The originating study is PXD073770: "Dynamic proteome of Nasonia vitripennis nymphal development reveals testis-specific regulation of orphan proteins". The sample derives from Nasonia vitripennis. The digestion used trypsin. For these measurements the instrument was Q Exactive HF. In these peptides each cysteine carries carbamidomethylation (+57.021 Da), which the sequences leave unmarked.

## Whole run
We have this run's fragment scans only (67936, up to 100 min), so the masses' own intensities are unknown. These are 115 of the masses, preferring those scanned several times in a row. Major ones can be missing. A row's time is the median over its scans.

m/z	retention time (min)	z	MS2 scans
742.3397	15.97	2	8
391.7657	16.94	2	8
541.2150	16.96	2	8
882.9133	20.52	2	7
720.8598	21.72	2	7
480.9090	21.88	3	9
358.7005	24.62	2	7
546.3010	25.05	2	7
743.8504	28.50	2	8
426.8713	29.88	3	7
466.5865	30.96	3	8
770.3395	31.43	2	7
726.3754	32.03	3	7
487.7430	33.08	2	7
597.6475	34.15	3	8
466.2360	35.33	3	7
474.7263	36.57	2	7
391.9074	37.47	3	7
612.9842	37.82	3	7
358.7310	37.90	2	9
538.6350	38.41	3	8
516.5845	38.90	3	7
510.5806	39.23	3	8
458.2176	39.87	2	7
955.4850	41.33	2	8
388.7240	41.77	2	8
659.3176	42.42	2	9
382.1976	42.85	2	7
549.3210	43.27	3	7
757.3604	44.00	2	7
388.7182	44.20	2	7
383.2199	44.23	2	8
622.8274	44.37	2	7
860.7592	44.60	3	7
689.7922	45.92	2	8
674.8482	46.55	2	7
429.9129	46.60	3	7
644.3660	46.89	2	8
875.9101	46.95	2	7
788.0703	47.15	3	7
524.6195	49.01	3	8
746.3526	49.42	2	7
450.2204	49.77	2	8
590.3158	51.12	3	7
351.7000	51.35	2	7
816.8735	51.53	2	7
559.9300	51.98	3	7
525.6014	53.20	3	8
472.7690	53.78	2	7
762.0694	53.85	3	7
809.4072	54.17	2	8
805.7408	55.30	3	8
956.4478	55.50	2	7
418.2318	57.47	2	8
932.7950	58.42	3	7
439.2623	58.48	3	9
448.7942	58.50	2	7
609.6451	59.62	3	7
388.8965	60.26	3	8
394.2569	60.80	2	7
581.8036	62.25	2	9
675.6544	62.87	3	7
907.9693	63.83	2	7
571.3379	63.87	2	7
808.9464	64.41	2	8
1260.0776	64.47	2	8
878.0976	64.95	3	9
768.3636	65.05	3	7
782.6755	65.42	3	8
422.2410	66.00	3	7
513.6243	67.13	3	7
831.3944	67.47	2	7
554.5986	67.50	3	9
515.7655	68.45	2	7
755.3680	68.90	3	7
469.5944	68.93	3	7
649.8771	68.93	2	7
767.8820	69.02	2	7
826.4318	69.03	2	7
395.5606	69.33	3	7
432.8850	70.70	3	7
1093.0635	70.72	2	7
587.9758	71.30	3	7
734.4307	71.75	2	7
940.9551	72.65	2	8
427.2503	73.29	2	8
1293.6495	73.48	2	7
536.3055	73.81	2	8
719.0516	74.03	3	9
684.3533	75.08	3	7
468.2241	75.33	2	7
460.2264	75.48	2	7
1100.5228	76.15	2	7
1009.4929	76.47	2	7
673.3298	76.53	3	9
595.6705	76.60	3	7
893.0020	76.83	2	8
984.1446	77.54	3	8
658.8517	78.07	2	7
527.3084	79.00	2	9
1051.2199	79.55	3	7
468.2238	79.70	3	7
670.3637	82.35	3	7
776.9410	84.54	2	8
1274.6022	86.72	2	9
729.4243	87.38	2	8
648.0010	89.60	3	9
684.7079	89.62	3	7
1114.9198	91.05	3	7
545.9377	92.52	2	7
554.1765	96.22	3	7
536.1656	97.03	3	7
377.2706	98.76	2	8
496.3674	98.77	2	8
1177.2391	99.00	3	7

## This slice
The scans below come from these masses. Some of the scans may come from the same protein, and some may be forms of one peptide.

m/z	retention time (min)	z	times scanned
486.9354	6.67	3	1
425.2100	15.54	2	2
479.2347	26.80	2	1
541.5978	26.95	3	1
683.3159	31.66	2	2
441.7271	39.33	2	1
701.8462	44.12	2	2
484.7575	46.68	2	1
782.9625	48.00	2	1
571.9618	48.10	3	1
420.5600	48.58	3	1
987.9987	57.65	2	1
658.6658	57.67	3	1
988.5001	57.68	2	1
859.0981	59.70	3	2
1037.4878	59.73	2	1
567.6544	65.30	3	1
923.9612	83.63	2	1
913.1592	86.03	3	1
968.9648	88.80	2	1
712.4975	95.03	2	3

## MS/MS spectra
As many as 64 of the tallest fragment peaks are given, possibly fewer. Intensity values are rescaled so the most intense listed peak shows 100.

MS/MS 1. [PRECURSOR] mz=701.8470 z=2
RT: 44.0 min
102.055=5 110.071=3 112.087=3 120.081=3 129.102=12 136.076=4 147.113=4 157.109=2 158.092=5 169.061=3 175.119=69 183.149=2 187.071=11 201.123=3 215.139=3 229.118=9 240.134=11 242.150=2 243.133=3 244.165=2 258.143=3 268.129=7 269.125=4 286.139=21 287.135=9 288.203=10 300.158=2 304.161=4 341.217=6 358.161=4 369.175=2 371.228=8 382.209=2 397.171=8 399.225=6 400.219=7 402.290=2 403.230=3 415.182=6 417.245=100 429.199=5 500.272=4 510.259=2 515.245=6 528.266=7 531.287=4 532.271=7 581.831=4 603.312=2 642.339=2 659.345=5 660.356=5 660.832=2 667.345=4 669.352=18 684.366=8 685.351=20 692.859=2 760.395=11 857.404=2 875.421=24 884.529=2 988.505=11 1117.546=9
Sequence: EGVEIDTQQDLR
ID confidence: 99%
From: Protein turtle (100119544, A0A7M7G8B8)
Peak annotations:
mz,ion
102.055,a1
112.087,imm. R-NH3
157.109,y1-H2O
158.092,y1-NH3
169.061,b2-H2O
175.119,y1
187.071,b2
201.123,int VE-CO
215.139,int EI-CO
229.118,int VE
243.133,int EI
258.143,a3
268.129,b3-H2O
286.139,b3
288.203,y2
358.161,int EID
397.171,b4-H2O
399.225,int GVEI
403.230,y3
415.182,b4
500.272,a5
510.259,b5-H2O
528.266,b5
531.287,y4
659.345,y5
760.395,y6
857.404,y7-H2O
875.421,y7
988.505,y8
1117.546,y9

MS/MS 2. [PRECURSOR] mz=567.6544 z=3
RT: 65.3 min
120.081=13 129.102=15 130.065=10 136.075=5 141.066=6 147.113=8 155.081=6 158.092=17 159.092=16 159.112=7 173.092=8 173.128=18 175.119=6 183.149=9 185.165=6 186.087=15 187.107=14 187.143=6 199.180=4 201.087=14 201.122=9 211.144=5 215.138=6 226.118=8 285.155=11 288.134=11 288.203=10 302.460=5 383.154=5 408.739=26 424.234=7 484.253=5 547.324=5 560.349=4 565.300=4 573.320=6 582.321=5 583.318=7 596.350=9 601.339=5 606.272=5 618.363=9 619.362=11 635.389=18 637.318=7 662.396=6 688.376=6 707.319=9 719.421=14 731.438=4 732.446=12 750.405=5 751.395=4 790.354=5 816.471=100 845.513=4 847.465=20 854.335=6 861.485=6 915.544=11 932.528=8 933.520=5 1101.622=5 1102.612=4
Sequence: NAVTLTWVPGYVRPK
ID confidence: 99%
From: Protein turtle (100119544, A0A7M7G8B8)
Peak annotations:
mz,ion
129.102,y1-H2O
136.075,imm. Y
147.113,y1
158.092,a2
159.092,imm. W
186.087,b2
285.155,b3
408.739,y7^2
484.253,int TWVP
582.321,b6-H2O
662.396,y5
719.421,y6
816.471,y7
915.544,y8
1101.622,y9
Probably co-isolated: KVFLFPLM[Oxidation]TEDQSK/3 at m/z 566.97, with y5 606.272, b5 635.389, y6 707.319, b6 732.446

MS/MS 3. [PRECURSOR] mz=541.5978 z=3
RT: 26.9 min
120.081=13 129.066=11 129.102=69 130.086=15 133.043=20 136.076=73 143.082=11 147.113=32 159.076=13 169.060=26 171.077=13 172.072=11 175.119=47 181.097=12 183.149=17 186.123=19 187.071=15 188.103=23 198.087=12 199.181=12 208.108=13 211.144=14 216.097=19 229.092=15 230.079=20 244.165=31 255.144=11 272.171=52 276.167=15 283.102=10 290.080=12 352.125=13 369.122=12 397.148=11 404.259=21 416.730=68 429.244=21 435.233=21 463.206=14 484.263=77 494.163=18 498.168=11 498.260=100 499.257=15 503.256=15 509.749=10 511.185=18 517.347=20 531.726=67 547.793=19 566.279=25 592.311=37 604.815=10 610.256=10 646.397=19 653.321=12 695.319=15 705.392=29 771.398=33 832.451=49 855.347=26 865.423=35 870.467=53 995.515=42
Sequence: EGGGNNVYGEEIKTR
ID confidence: 99%
From: Glutathione synthetase (100119189, A0A7M7QND2)
Peak annotations:
mz,ion
136.076,imm. Y
159.076,a2
169.060,b2-H2O
172.072,int GGG
175.119,y1
187.071,b2
216.097,a3
229.092,int GGN
276.167,y2
283.102,b4-H2O
397.148,b5-H2O
404.259,y3
416.730,y7^2
498.260,y8^2
511.185,b6-H2O
517.347,y4
547.793,y9^2
604.815,y10^2
610.256,b7-H2O
653.321,y11-NH3^2
832.451,y7
995.515,y8

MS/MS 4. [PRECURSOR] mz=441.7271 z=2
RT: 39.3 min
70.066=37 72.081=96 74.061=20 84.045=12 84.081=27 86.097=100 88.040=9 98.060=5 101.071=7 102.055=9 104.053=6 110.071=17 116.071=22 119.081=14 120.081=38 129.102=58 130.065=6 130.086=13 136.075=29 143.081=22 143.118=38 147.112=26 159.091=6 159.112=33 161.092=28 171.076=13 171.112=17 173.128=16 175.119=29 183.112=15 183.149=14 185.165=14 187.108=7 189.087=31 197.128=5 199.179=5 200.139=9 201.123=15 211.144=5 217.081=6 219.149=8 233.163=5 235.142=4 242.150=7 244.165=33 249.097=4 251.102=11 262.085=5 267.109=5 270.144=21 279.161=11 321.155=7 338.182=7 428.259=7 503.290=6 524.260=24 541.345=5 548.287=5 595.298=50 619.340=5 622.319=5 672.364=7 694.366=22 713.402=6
Sequence: STVAWYR
ID confidence: 99%
From: Protein turtle (100119544, A0A7M7G8B8)
Peak annotations:
mz,ion
72.081,imm. V
74.061,imm. T
136.075,imm. Y
159.091,imm. W
161.092,a2
171.076,b2-H2O
175.119,y1
189.087,b2
270.144,b3-H2O
321.155,y2-NH3
338.182,y2
524.260,y3
595.298,y4
694.366,y5

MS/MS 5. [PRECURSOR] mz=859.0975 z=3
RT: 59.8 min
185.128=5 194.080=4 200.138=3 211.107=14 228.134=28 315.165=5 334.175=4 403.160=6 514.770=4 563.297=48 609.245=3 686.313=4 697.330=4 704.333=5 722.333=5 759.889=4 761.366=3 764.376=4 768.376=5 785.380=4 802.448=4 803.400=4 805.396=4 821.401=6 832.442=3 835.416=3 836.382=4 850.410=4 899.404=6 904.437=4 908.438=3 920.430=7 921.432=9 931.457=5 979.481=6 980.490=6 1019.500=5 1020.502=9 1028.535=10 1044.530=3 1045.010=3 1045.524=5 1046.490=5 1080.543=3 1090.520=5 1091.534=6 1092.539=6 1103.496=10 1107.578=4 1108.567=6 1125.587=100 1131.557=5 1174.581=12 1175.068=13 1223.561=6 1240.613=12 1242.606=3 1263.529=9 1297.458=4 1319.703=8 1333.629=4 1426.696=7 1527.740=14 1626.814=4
Sequence: VQSTAEGYLVTWDPPENGKEQVK
ID confidence: 99%
From: Protein turtle (100119544, A0A7M7G8B8)
Peak annotations:
mz,ion
200.138,a2
211.107,b2-NH3
228.134,b2
315.165,b3
334.175,int GYL
403.160,int TWD
514.770,y9^2
563.297,y10^2
764.376,y13^2
802.448,y7
805.396,y14-NH3^2
836.382,b8
931.457,b9-H2O
980.490,y17^2
1028.535,y9
1045.010,y18^2
1080.543,y19^2
1107.578,y10-H2O
1108.567,y10-NH3
1125.587,y10
1131.557,b11-H2O
1174.581,y21^2
1240.613,y11
1426.696,y12
1527.740,y13
1626.814,y14

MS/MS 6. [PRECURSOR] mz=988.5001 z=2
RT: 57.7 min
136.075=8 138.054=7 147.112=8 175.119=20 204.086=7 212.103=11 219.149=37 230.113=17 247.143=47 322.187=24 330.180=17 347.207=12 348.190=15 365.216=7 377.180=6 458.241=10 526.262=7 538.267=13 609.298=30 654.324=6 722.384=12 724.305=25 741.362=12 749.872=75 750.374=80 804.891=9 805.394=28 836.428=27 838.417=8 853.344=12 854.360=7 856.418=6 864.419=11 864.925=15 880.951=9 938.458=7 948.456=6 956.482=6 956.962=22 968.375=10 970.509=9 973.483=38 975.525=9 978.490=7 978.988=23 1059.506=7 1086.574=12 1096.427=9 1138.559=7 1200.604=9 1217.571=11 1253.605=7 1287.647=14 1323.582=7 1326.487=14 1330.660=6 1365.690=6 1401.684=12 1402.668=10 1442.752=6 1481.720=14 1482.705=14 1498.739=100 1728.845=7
Sequence: VFTQPNSNLHNIASEFR isolated at M+2
ID confidence: 99%
From: Protein turtle (100119544, A0A7M7G8B8)
Peak annotations:
mz,ion
175.119,y1
212.103,int PN
219.149,a2
230.113,int TQ
247.143,b2
322.187,y2
330.180,b3-H2O
348.190,b3
377.180,int FTQ
458.241,b4-H2O
526.262,int PNSNL
538.267,y4
609.298,y5
722.384,y6
741.362,y13-NH3^2
749.872,y13^2
750.374,y13^2 isotope
804.891,y14-H2O^2
805.394,y14-NH3^2
836.428,y7
864.419,y15^2
864.925,y15^2 isotope
973.483,y8
978.490,prec-H2O^2
978.988,prec-NH3^2
1086.574,y9
1138.559,b10
1200.604,y10
1287.647,y11
1365.690,b12
1401.684,y12
1481.720,y13-NH3
1498.739,y13

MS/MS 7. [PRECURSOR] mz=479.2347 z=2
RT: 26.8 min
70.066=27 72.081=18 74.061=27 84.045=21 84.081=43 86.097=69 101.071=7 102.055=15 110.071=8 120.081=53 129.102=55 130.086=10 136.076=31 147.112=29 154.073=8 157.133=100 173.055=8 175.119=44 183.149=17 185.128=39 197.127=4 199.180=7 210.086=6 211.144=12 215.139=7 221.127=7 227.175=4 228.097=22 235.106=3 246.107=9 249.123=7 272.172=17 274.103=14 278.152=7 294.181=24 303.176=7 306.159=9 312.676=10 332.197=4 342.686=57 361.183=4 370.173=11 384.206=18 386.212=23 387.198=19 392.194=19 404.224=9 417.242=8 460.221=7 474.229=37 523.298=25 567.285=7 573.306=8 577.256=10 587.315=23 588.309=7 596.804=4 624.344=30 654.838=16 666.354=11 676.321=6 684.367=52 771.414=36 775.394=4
Sequence: DGTPLSPDR
ID confidence: 99%
From: Protein turtle (100119544, A0A7M7G8B8)
Peak annotations:
mz,ion
70.066,imm. P
74.061,imm. T
86.097,imm. L/I
173.055,b2
175.119,y1
246.107,a3
274.103,b3
342.686,y6^2
370.173,y3-NH3
384.206,y7-H2O^2
387.198,y3
474.229,y4
587.315,y5
666.354,y6-H2O
684.367,y6
Probably co-isolated: AIFTGYKR/2 at m/z 478.27, with b2 185.128, b3 332.197, y4 523.298, y5 624.344, y6 771.414

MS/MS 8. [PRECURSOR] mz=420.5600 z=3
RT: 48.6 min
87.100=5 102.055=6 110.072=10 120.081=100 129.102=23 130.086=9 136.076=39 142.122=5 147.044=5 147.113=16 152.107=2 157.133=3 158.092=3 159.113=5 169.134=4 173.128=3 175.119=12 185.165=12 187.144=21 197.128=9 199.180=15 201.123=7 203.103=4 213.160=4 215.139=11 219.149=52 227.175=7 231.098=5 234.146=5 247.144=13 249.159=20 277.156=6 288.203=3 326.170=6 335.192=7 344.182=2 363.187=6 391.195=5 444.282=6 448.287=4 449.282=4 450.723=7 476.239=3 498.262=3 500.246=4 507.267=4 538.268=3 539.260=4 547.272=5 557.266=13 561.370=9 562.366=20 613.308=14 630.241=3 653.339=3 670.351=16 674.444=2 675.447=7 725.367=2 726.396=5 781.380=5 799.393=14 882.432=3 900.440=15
Sequence: FVLTELGHTDK
ID confidence: 99%
From: Glutathione synthetase (100119189, A0A7M7QND2)
Peak annotations:
mz,ion
102.055,imm. E
110.072,imm. H
120.081,imm. F
129.102,y1-H2O
130.086,y1-NH3
147.113,y1
185.165,int VL-CO
187.144,int LT-CO
197.128,int LT-H2O
203.103,int TE-CO
213.160,int VL
215.139,int LT
219.149,a2
231.098,int TE
247.144,b2
326.170,int LTE-H2O
344.182,int LTE
363.187,y3
391.195,y7-H2O^2
450.723,y8^2
498.262,y9-H2O^2
500.246,y4
507.267,y9^2
539.260,y5-H2O
557.266,y5
670.351,y6
781.380,y7-H2O
799.393,y7
882.432,y8-H2O
900.440,y8

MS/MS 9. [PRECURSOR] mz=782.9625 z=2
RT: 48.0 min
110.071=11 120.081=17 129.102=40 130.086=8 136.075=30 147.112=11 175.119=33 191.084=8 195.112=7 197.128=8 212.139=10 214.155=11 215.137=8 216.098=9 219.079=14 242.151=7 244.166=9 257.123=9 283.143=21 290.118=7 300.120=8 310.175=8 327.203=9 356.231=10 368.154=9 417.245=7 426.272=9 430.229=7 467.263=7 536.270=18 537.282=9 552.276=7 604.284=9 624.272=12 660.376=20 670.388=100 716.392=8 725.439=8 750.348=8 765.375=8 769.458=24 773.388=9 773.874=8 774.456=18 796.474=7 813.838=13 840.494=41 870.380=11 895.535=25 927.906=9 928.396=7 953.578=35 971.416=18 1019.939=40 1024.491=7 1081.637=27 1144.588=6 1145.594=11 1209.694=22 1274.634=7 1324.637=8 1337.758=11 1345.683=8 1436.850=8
Sequence: KVQQQLAVPGVLER
ID confidence: 99%
From: Glutathione synthetase (100119189, A0A7M7QND2)
Peak annotations:
mz,ion
175.119,y1
197.128,int VP
214.155,int QL-CO
242.151,int QL
257.123,int QQ
356.231,b3
417.245,y3
467.263,b4-NH3
660.376,y12-H2O^2
670.388,y6
769.458,y7
774.456,prec-NH3^2
796.474,b7
840.494,y8
895.535,b8
953.578,y9
1081.637,y10
1209.694,y11
1337.758,y12

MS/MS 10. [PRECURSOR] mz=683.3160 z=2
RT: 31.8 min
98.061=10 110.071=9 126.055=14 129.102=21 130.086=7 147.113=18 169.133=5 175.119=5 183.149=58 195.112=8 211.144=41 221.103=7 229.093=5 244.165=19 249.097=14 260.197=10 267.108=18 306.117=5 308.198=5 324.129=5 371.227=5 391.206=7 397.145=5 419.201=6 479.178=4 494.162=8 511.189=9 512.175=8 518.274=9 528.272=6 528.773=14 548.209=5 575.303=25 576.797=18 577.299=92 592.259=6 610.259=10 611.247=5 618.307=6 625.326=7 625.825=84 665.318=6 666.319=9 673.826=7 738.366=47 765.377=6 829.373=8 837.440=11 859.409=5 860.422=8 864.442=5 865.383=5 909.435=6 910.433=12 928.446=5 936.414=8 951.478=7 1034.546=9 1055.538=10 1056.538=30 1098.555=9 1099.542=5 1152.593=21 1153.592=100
Relative to scan 3, the neutral mass is about 257.15 Da lighter. Shifted by that mass: scan 3's y4 to 260.197 (y2 here), y7 to 575.303 (y5 here), y8 to 738.366 (y6 here).
Sequence: EGGGNNVYGEEIK
ID confidence: 99%
From: Glutathione synthetase (100119189, A0A7M7QND2)
Peak annotations:
mz,ion
129.102,y1-H2O
130.086,y1-NH3
147.113,y1
260.197,y2
371.227,y3-H2O
397.145,b5-H2O
511.189,b6-H2O
512.175,b6-NH3
575.303,y5
610.259,b7-H2O
611.247,b7-NH3
738.366,y6
837.440,y7
951.478,y8

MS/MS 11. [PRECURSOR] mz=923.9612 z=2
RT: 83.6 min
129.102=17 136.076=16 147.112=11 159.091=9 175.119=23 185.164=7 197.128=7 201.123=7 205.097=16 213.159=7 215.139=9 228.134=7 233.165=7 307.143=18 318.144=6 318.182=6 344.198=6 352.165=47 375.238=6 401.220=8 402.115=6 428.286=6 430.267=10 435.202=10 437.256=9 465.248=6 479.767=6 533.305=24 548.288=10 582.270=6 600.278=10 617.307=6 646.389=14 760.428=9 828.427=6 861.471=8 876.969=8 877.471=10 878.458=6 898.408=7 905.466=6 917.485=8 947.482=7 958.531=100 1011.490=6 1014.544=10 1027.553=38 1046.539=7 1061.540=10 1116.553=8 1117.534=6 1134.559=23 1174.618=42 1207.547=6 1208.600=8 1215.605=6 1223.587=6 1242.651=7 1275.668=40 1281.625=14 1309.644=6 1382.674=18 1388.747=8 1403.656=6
Sequence: TTQITQYLAEMGFTSR
ID confidence: 30%
Could also be: ARTPLHNACIFTSACK (prob. 10%); something else (prob. 60%)
From: RNA helicase (A0A7M7H9H5), if the peptide is right
Peak annotations for the leading candidate:
mz,ion
136.076,imm. Y
175.119,y1
898.408,y8
1011.490,y9
1403.656,y12

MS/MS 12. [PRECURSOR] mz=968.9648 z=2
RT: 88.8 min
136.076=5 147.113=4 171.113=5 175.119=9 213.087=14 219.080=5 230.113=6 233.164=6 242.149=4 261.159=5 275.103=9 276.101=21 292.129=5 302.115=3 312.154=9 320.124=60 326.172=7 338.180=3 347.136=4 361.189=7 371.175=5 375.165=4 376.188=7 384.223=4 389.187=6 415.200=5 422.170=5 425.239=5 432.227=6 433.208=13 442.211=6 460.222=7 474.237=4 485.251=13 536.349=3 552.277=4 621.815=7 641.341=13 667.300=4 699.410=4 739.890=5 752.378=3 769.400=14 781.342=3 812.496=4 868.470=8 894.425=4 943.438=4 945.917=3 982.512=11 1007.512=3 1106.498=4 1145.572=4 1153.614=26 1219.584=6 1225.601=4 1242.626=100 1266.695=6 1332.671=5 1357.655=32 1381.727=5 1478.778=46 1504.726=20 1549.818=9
Sequence: DGFLFDPYNVQGVFYR
ID confidence: 99%
From: Protein turtle (100119544, A0A7M7G8B8)
Peak annotations:
mz,ion
136.076,imm. Y
175.119,y1
213.087,int DP
233.164,int FL-CO
261.159,int FL
292.129,a3
302.115,b3-H2O
320.124,b3
338.180,y2
375.165,int PYN
376.188,int LFD
384.223,int VQGV
415.200,b4-H2O
432.227,int QGVF
433.208,b4
474.237,int PYNV
485.251,y3
621.815,y10^2
641.341,y5
752.378,y6-NH3
769.400,y6
868.470,y7
982.512,y8
1145.572,y9
1225.601,y10-NH3
1242.626,y10
1357.655,y11
1504.726,y12
Probably co-isolated: SMGLAPDLPEDLYYLIK/2 at m/z 969.50, with y1 147.113, b2 219.080, b3 276.101, b4 389.187, b5 460.222, y5 699.410, y6 812.496, y9 1153.614, y10 1266.695, y11 1381.727, y12 1478.778, y13 1549.818

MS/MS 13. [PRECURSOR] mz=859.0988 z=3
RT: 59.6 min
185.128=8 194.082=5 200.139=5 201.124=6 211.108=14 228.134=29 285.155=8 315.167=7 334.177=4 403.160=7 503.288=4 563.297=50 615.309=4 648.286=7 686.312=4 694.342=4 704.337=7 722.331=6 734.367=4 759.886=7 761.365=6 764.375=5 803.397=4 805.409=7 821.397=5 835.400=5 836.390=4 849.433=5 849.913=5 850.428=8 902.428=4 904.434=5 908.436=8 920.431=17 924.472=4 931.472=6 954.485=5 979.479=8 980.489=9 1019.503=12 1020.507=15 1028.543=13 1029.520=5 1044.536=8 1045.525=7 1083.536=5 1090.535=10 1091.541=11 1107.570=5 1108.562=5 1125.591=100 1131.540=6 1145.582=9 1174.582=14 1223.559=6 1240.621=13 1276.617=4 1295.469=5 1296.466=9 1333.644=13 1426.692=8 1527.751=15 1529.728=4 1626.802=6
The same precursor as scan 5 and at about the same time. Recurring here: that scan's y10^2, y11, y12, y13, y13^2, y14, y17^2 and y21^2.
Sequence: VQSTAEGYLVTWDPPENGKEQVK
ID confidence: 90%
From: Protein turtle (100119544, A0A7M7G8B8)
Peak annotations:
mz,ion
200.139,a2
201.124,int VT
211.108,b2-NH3
228.134,b2
315.167,b3
334.177,int GYL
403.160,int TWD
503.288,y4
563.297,y10^2
764.375,y13^2
805.409,y14-NH3^2
836.390,b8
931.472,y8
980.489,y17^2
1028.543,y9
1107.570,y10-H2O
1108.562,y10-NH3
1125.591,y10
1174.582,y21^2
1240.621,y11
1426.692,y12
1527.751,y13
1529.728,b14-H2O
1626.802,y14

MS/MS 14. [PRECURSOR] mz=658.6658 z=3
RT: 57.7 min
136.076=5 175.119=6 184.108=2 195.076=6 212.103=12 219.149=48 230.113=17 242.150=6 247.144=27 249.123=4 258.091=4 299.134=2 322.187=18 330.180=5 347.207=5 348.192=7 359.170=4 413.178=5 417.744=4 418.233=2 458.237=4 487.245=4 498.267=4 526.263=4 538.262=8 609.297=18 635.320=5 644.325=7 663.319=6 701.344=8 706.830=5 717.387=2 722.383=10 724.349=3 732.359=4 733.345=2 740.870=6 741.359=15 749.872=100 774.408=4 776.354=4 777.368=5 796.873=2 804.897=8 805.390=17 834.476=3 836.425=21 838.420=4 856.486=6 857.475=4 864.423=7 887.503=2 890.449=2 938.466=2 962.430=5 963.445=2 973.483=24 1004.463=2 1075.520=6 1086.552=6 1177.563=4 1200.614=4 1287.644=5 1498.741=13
Sequence: VFTQPNSNLHNIASEFR
ID confidence: 99%
From: Protein turtle (100119544, A0A7M7G8B8)
Peak annotations:
mz,ion
175.119,y1
184.108,int PN-CO
212.103,int PN
219.149,a2
230.113,int TQ
247.144,b2
249.123,int FT
299.134,int PNS
322.187,y2
330.180,b3-H2O
348.192,b3
413.178,int PNSN
458.237,b4-H2O
487.245,y8^2
526.263,int PNSNL
538.262,y4
609.297,y5
635.320,y11-H2O^2
644.325,y11^2
663.319,int PNSNLH
701.344,y12^2
722.383,y6
740.870,y13-H2O^2
741.359,y13-NH3^2
749.872,y13^2
804.897,y14-H2O^2
805.390,y14-NH3^2
836.425,y7
864.423,y15^2
973.483,y8
1200.614,y10
1287.644,y11
1498.741,y13

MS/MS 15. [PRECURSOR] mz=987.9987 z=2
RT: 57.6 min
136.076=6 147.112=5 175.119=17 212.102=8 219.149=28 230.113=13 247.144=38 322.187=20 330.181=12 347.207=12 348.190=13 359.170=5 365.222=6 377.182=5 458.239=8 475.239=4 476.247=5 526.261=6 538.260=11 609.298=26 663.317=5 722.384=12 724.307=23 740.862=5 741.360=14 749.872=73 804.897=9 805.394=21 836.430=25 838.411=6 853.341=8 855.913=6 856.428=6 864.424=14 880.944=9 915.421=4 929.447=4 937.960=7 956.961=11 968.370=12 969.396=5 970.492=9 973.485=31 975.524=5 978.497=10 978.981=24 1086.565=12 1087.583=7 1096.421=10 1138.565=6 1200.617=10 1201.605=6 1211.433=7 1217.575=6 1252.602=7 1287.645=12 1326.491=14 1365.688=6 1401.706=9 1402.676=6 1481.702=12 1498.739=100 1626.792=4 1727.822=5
Sequence: VFTQPNSNLHNIASEFR isolated at M+1
ID confidence: 99%
From: Protein turtle (100119544, A0A7M7G8B8)
Peak annotations:
mz,ion
175.119,y1
212.102,int PN
219.149,a2
230.113,int TQ
247.144,b2
322.187,y2
330.181,b3-H2O
348.190,b3
359.170,int FTQ-H2O
377.182,int FTQ
458.239,b4-H2O
476.247,b4
526.261,int PNSNL
538.260,y4
609.298,y5
663.317,int PNSNLH
722.384,y6
740.862,y13-H2O^2
741.360,y13-NH3^2
749.872,y13^2
804.897,y14-H2O^2
805.394,y14-NH3^2
836.430,y7
855.913,y15-NH3^2
864.424,y15^2
929.447,y16-NH3^2
937.960,y16^2
973.485,y8
978.497,prec-H2O^2
978.981,prec-NH3^2
1086.565,y9
1138.565,b10
1200.617,y10
1252.602,b11
1287.645,y11
1365.688,b12
1481.702,y13-NH3
1498.739,y13
1626.792,y14
1727.822,y15

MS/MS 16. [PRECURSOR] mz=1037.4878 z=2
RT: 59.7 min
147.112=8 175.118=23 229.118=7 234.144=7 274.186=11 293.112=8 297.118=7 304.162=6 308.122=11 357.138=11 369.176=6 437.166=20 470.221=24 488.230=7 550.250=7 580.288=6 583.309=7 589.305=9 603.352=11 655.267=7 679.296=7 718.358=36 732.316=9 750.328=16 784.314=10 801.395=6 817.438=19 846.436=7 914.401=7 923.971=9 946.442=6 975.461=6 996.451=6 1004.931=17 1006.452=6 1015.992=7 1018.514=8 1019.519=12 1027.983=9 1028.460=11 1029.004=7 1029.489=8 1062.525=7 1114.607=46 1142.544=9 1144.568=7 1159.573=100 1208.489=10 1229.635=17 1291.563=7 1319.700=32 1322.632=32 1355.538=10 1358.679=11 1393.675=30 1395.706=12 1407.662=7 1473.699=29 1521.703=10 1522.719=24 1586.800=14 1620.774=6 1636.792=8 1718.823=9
Sequence: SGYELEAYPSEKEWEVR isolated at M+2
ID confidence: 99%
From: Glutathione synthetase (100119189, A0A7M7QND2)
Peak annotations:
mz,ion
175.118,y1
229.118,int EV
274.186,y2
293.112,int YE
308.122,b3
437.166,b4
550.250,b5
580.288,y9^2
589.305,y4
679.296,b6
718.358,y5
732.316,b7-H2O
750.328,b7
846.436,y6
1027.983,prec-NH3^2
1062.525,y8
1142.544,y9-NH3
1159.573,y9
1208.489,b11-H2O
1322.632,y10
1393.675,y11
1522.719,y12

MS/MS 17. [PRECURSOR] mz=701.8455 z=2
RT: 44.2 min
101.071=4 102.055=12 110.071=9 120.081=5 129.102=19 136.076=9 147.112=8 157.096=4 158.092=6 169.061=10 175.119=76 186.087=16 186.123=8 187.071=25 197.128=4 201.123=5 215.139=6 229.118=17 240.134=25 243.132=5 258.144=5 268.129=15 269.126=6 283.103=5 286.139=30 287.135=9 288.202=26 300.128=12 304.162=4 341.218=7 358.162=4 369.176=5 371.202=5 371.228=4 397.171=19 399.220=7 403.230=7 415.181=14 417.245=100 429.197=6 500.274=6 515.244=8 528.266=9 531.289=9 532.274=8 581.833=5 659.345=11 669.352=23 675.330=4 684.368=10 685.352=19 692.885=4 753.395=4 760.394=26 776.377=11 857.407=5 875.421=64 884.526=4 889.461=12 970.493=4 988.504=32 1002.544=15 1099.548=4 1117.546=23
The same precursor as scan 1 and at about the same time. The peaks in common include that scan's y2, y3, y4, y5, y6, y7, y8 and y9.
Sequence: EGVEIDTQQDLR
ID confidence: 99%
From: Protein turtle (100119544, A0A7M7G8B8)
Peak annotations:
mz,ion
101.071,imm. Q
102.055,a1
129.102,int GV-CO
157.096,int GV
158.092,y1-NH3
169.061,b2-H2O
175.119,y1
187.071,b2
201.123,int VE-CO
215.139,int EI-CO
229.118,int VE
243.132,int EI
258.144,a3
268.129,b3-H2O
286.139,b3
288.202,y2
358.162,int EID
397.171,b4-H2O
399.220,int GVEI
403.230,y3
415.181,b4
500.274,a5
528.266,b5
531.289,y4
659.345,y5
760.394,y6
857.407,y7-H2O
875.421,y7
970.493,y8-H2O
988.504,y8
1117.546,y9

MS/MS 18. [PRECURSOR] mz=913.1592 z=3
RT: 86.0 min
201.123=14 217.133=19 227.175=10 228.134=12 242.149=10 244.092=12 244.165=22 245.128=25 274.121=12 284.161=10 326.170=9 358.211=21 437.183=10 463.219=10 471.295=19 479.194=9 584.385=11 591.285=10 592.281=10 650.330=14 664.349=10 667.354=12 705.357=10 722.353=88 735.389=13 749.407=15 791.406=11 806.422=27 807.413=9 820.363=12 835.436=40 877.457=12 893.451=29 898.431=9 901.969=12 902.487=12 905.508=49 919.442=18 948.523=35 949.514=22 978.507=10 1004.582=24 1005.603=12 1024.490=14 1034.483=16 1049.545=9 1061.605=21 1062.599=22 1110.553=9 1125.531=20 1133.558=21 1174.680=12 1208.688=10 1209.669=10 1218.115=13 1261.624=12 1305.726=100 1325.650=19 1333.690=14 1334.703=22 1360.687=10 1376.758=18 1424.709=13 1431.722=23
Sequence: SKNNFSLDQVQVAPFLLLPSMYPK isolated at M+1
ID confidence: 99%
From: Glutathione synthetase (100119189, A0A7M7QND2)
Peak annotations:
mz,ion
244.165,y2
358.211,int PFL
463.219,int FSLD
471.295,int PFLL
479.194,int PSMY
591.285,b5
722.353,y6
791.406,b7
835.436,y7
948.523,y8
1034.483,b9
1061.605,y9
1133.558,b10
1208.688,y10
1261.624,b11
1305.726,y11
1360.687,b12
1376.758,y12
1431.722,b13

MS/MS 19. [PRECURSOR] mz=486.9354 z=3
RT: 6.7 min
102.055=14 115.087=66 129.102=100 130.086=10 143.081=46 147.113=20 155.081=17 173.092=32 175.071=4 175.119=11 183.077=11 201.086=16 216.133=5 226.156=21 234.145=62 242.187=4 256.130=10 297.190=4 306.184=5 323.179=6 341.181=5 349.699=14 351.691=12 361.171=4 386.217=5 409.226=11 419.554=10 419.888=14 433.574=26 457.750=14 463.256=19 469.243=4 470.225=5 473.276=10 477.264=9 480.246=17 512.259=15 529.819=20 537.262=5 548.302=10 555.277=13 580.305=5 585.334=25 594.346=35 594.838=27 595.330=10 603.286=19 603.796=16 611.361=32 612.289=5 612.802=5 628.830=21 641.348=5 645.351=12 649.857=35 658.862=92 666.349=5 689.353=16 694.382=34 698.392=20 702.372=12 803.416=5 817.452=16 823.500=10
Sequence: no confident match

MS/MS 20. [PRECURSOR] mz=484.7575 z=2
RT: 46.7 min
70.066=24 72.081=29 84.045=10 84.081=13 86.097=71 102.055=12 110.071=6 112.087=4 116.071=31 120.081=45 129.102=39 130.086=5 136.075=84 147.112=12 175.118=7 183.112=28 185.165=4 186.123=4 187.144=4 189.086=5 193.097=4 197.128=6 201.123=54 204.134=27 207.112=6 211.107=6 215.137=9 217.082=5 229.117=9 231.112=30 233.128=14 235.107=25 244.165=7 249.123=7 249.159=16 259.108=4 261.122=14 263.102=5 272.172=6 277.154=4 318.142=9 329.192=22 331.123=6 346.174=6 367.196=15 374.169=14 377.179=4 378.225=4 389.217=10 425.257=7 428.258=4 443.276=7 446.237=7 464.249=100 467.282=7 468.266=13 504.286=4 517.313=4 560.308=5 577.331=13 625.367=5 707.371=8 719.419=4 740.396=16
Sequence: EVYLPYGK
ID confidence: 99%
From: Protein turtle (100119544, A0A7M7G8B8)
Peak annotations:
mz,ion
70.066,imm. P
72.081,imm. V
84.045,imm. E-H2O
84.081,imm. K-NH3
86.097,imm. L/I
102.055,a1
129.102,y1-H2O
130.086,y1-NH3
136.075,imm. Y
147.112,y1
186.123,y2-H2O
201.123,a2
204.134,y2
211.107,b2-H2O
229.117,b2
233.128,int PY-CO
249.159,int YL-CO
261.122,int PY
277.154,int YL
318.142,int PYG
367.196,y3
374.169,b3-H2O
446.237,y4-H2O
464.249,y4
560.308,y5-NH3
577.331,y5
740.396,y6

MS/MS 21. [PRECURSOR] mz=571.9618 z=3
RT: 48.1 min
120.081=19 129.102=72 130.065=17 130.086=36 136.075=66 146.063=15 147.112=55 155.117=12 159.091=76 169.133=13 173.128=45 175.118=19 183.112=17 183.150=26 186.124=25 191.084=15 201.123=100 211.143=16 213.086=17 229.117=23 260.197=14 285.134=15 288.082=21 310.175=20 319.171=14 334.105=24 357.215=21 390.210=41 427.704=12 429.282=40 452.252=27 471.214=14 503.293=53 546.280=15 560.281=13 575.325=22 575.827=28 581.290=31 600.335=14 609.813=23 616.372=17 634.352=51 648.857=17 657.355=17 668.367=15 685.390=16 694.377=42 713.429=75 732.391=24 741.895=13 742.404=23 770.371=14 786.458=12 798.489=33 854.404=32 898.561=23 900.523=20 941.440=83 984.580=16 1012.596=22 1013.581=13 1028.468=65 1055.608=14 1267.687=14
Sequence: DGDLNHRPTIVWYK
ID confidence: 95%
From: Protein turtle (100119544, A0A7M7G8B8)
Peak annotations:
mz,ion
129.102,y1-H2O
130.086,y1-NH3
136.075,imm. Y
147.112,y1
159.091,imm. W
288.082,b3
310.175,y2
560.281,b10^2
600.335,y9^2
609.813,b11^2
657.355,y10^2

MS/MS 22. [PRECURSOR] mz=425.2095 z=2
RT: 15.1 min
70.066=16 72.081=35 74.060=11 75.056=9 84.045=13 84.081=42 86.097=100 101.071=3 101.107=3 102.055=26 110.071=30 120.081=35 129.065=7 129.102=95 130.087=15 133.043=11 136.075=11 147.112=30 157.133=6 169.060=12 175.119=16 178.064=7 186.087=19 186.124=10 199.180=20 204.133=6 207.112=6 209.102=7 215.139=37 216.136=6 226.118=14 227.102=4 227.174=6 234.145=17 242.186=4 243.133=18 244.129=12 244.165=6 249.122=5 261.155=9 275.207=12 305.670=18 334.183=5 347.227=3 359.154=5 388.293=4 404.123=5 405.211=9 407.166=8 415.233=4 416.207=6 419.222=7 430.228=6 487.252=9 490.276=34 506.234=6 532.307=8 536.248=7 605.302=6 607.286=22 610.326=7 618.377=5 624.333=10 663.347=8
Sequence: LEAMGNSK
ID confidence: 99%
From: Glutathione synthetase (100119189, A0A7M7QND2)
Peak annotations:
mz,ion
84.045,imm. E-H2O
84.081,imm. K-NH3
86.097,imm. L/I
101.107,imm. K
102.055,imm. E
129.102,y1-H2O
130.087,y1-NH3
147.112,y1
215.139,a2
216.136,y2-H2O
234.145,y2
243.133,b2
405.211,y4
416.207,prec-H2O^2
536.248,y5
607.286,y6

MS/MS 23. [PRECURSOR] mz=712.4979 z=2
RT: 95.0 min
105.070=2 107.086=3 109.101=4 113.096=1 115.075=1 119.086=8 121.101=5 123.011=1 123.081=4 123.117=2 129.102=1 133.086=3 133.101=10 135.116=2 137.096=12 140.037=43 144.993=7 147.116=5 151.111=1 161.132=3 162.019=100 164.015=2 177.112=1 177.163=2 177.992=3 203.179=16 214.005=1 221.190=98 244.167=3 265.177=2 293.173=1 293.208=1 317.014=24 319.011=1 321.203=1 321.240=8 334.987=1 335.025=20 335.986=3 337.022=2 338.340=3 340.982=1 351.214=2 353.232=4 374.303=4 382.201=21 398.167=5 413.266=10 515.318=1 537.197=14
Sequence: unknown

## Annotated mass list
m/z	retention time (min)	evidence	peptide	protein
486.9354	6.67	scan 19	unknown	-
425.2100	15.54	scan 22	LEAMGNSK	Glutathione synthetase (A0A7M7QND2)
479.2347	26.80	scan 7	DGTPLSPDR	Protein turtle (A0A7M7G8B8)
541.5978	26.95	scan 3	EGGGNNVYGEEIKTR	Glutathione synthetase (A0A7M7QND2)
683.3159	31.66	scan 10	EGGGNNVYGEEIK	Glutathione synthetase (A0A7M7QND2)
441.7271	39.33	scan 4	STVAWYR	Protein turtle (A0A7M7G8B8)
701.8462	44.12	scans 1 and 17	EGVEIDTQQDLR	Protein turtle (A0A7M7G8B8)
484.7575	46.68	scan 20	EVYLPYGK	Protein turtle (A0A7M7G8B8)
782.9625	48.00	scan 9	KVQQQLAVPGVLER	Glutathione synthetase (A0A7M7QND2)
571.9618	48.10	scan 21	DGDLNHRPTIVWYK	Protein turtle (A0A7M7G8B8)
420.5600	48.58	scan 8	FVLTELGHTDK	Glutathione synthetase (A0A7M7QND2)
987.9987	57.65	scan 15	VFTQPNSNLHNIASEFR isolated at M+1	Protein turtle (A0A7M7G8B8)
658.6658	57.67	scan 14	VFTQPNSNLHNIASEFR	Protein turtle (A0A7M7G8B8)
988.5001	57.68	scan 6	VFTQPNSNLHNIASEFR isolated at M+2	Protein turtle (A0A7M7G8B8)
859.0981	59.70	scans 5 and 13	VQSTAEGYLVTWDPPENGKEQVK	Protein turtle (A0A7M7G8B8)
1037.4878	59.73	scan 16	SGYELEAYPSEKEWEVR isolated at M+2	Glutathione synthetase (A0A7M7QND2)
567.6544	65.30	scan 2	NAVTLTWVPGYVRPK	Protein turtle (A0A7M7G8B8)
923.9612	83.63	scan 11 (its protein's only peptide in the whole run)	TTQITQYLAEMGFTSR (only a guess)	RNA helicase (A0A7M7H9H5), if the peptide is right (rests on one peptide)
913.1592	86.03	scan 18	SKNNFSLDQVQVAPFLLLPSMYPK isolated at M+1	Glutathione synthetase (A0A7M7QND2)
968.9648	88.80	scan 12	DGFLFDPYNVQGVFYR	Protein turtle (A0A7M7G8B8)
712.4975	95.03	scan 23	unknown	-

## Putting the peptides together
- Scans 1, 2, 4, 5, 6, 7, 12, 13, 14, 15, 17, 20 and 21: 9 peptides of Protein turtle (100119544, A0A7M7G8B8). These scans cover residues 185-203, 259-266, 288-303, 372-394, 452-466, 526-542 and 558-580 of its 681 residues.
- Scans 3, 8, 9, 10, 16, 18 and 22: 7 peptides of Glutathione synthetase (100119189, A0A7M7QND2). These scans cover residues 39-62, 166-176, 271-287, 310-323 and 371-393 of its 480 residues.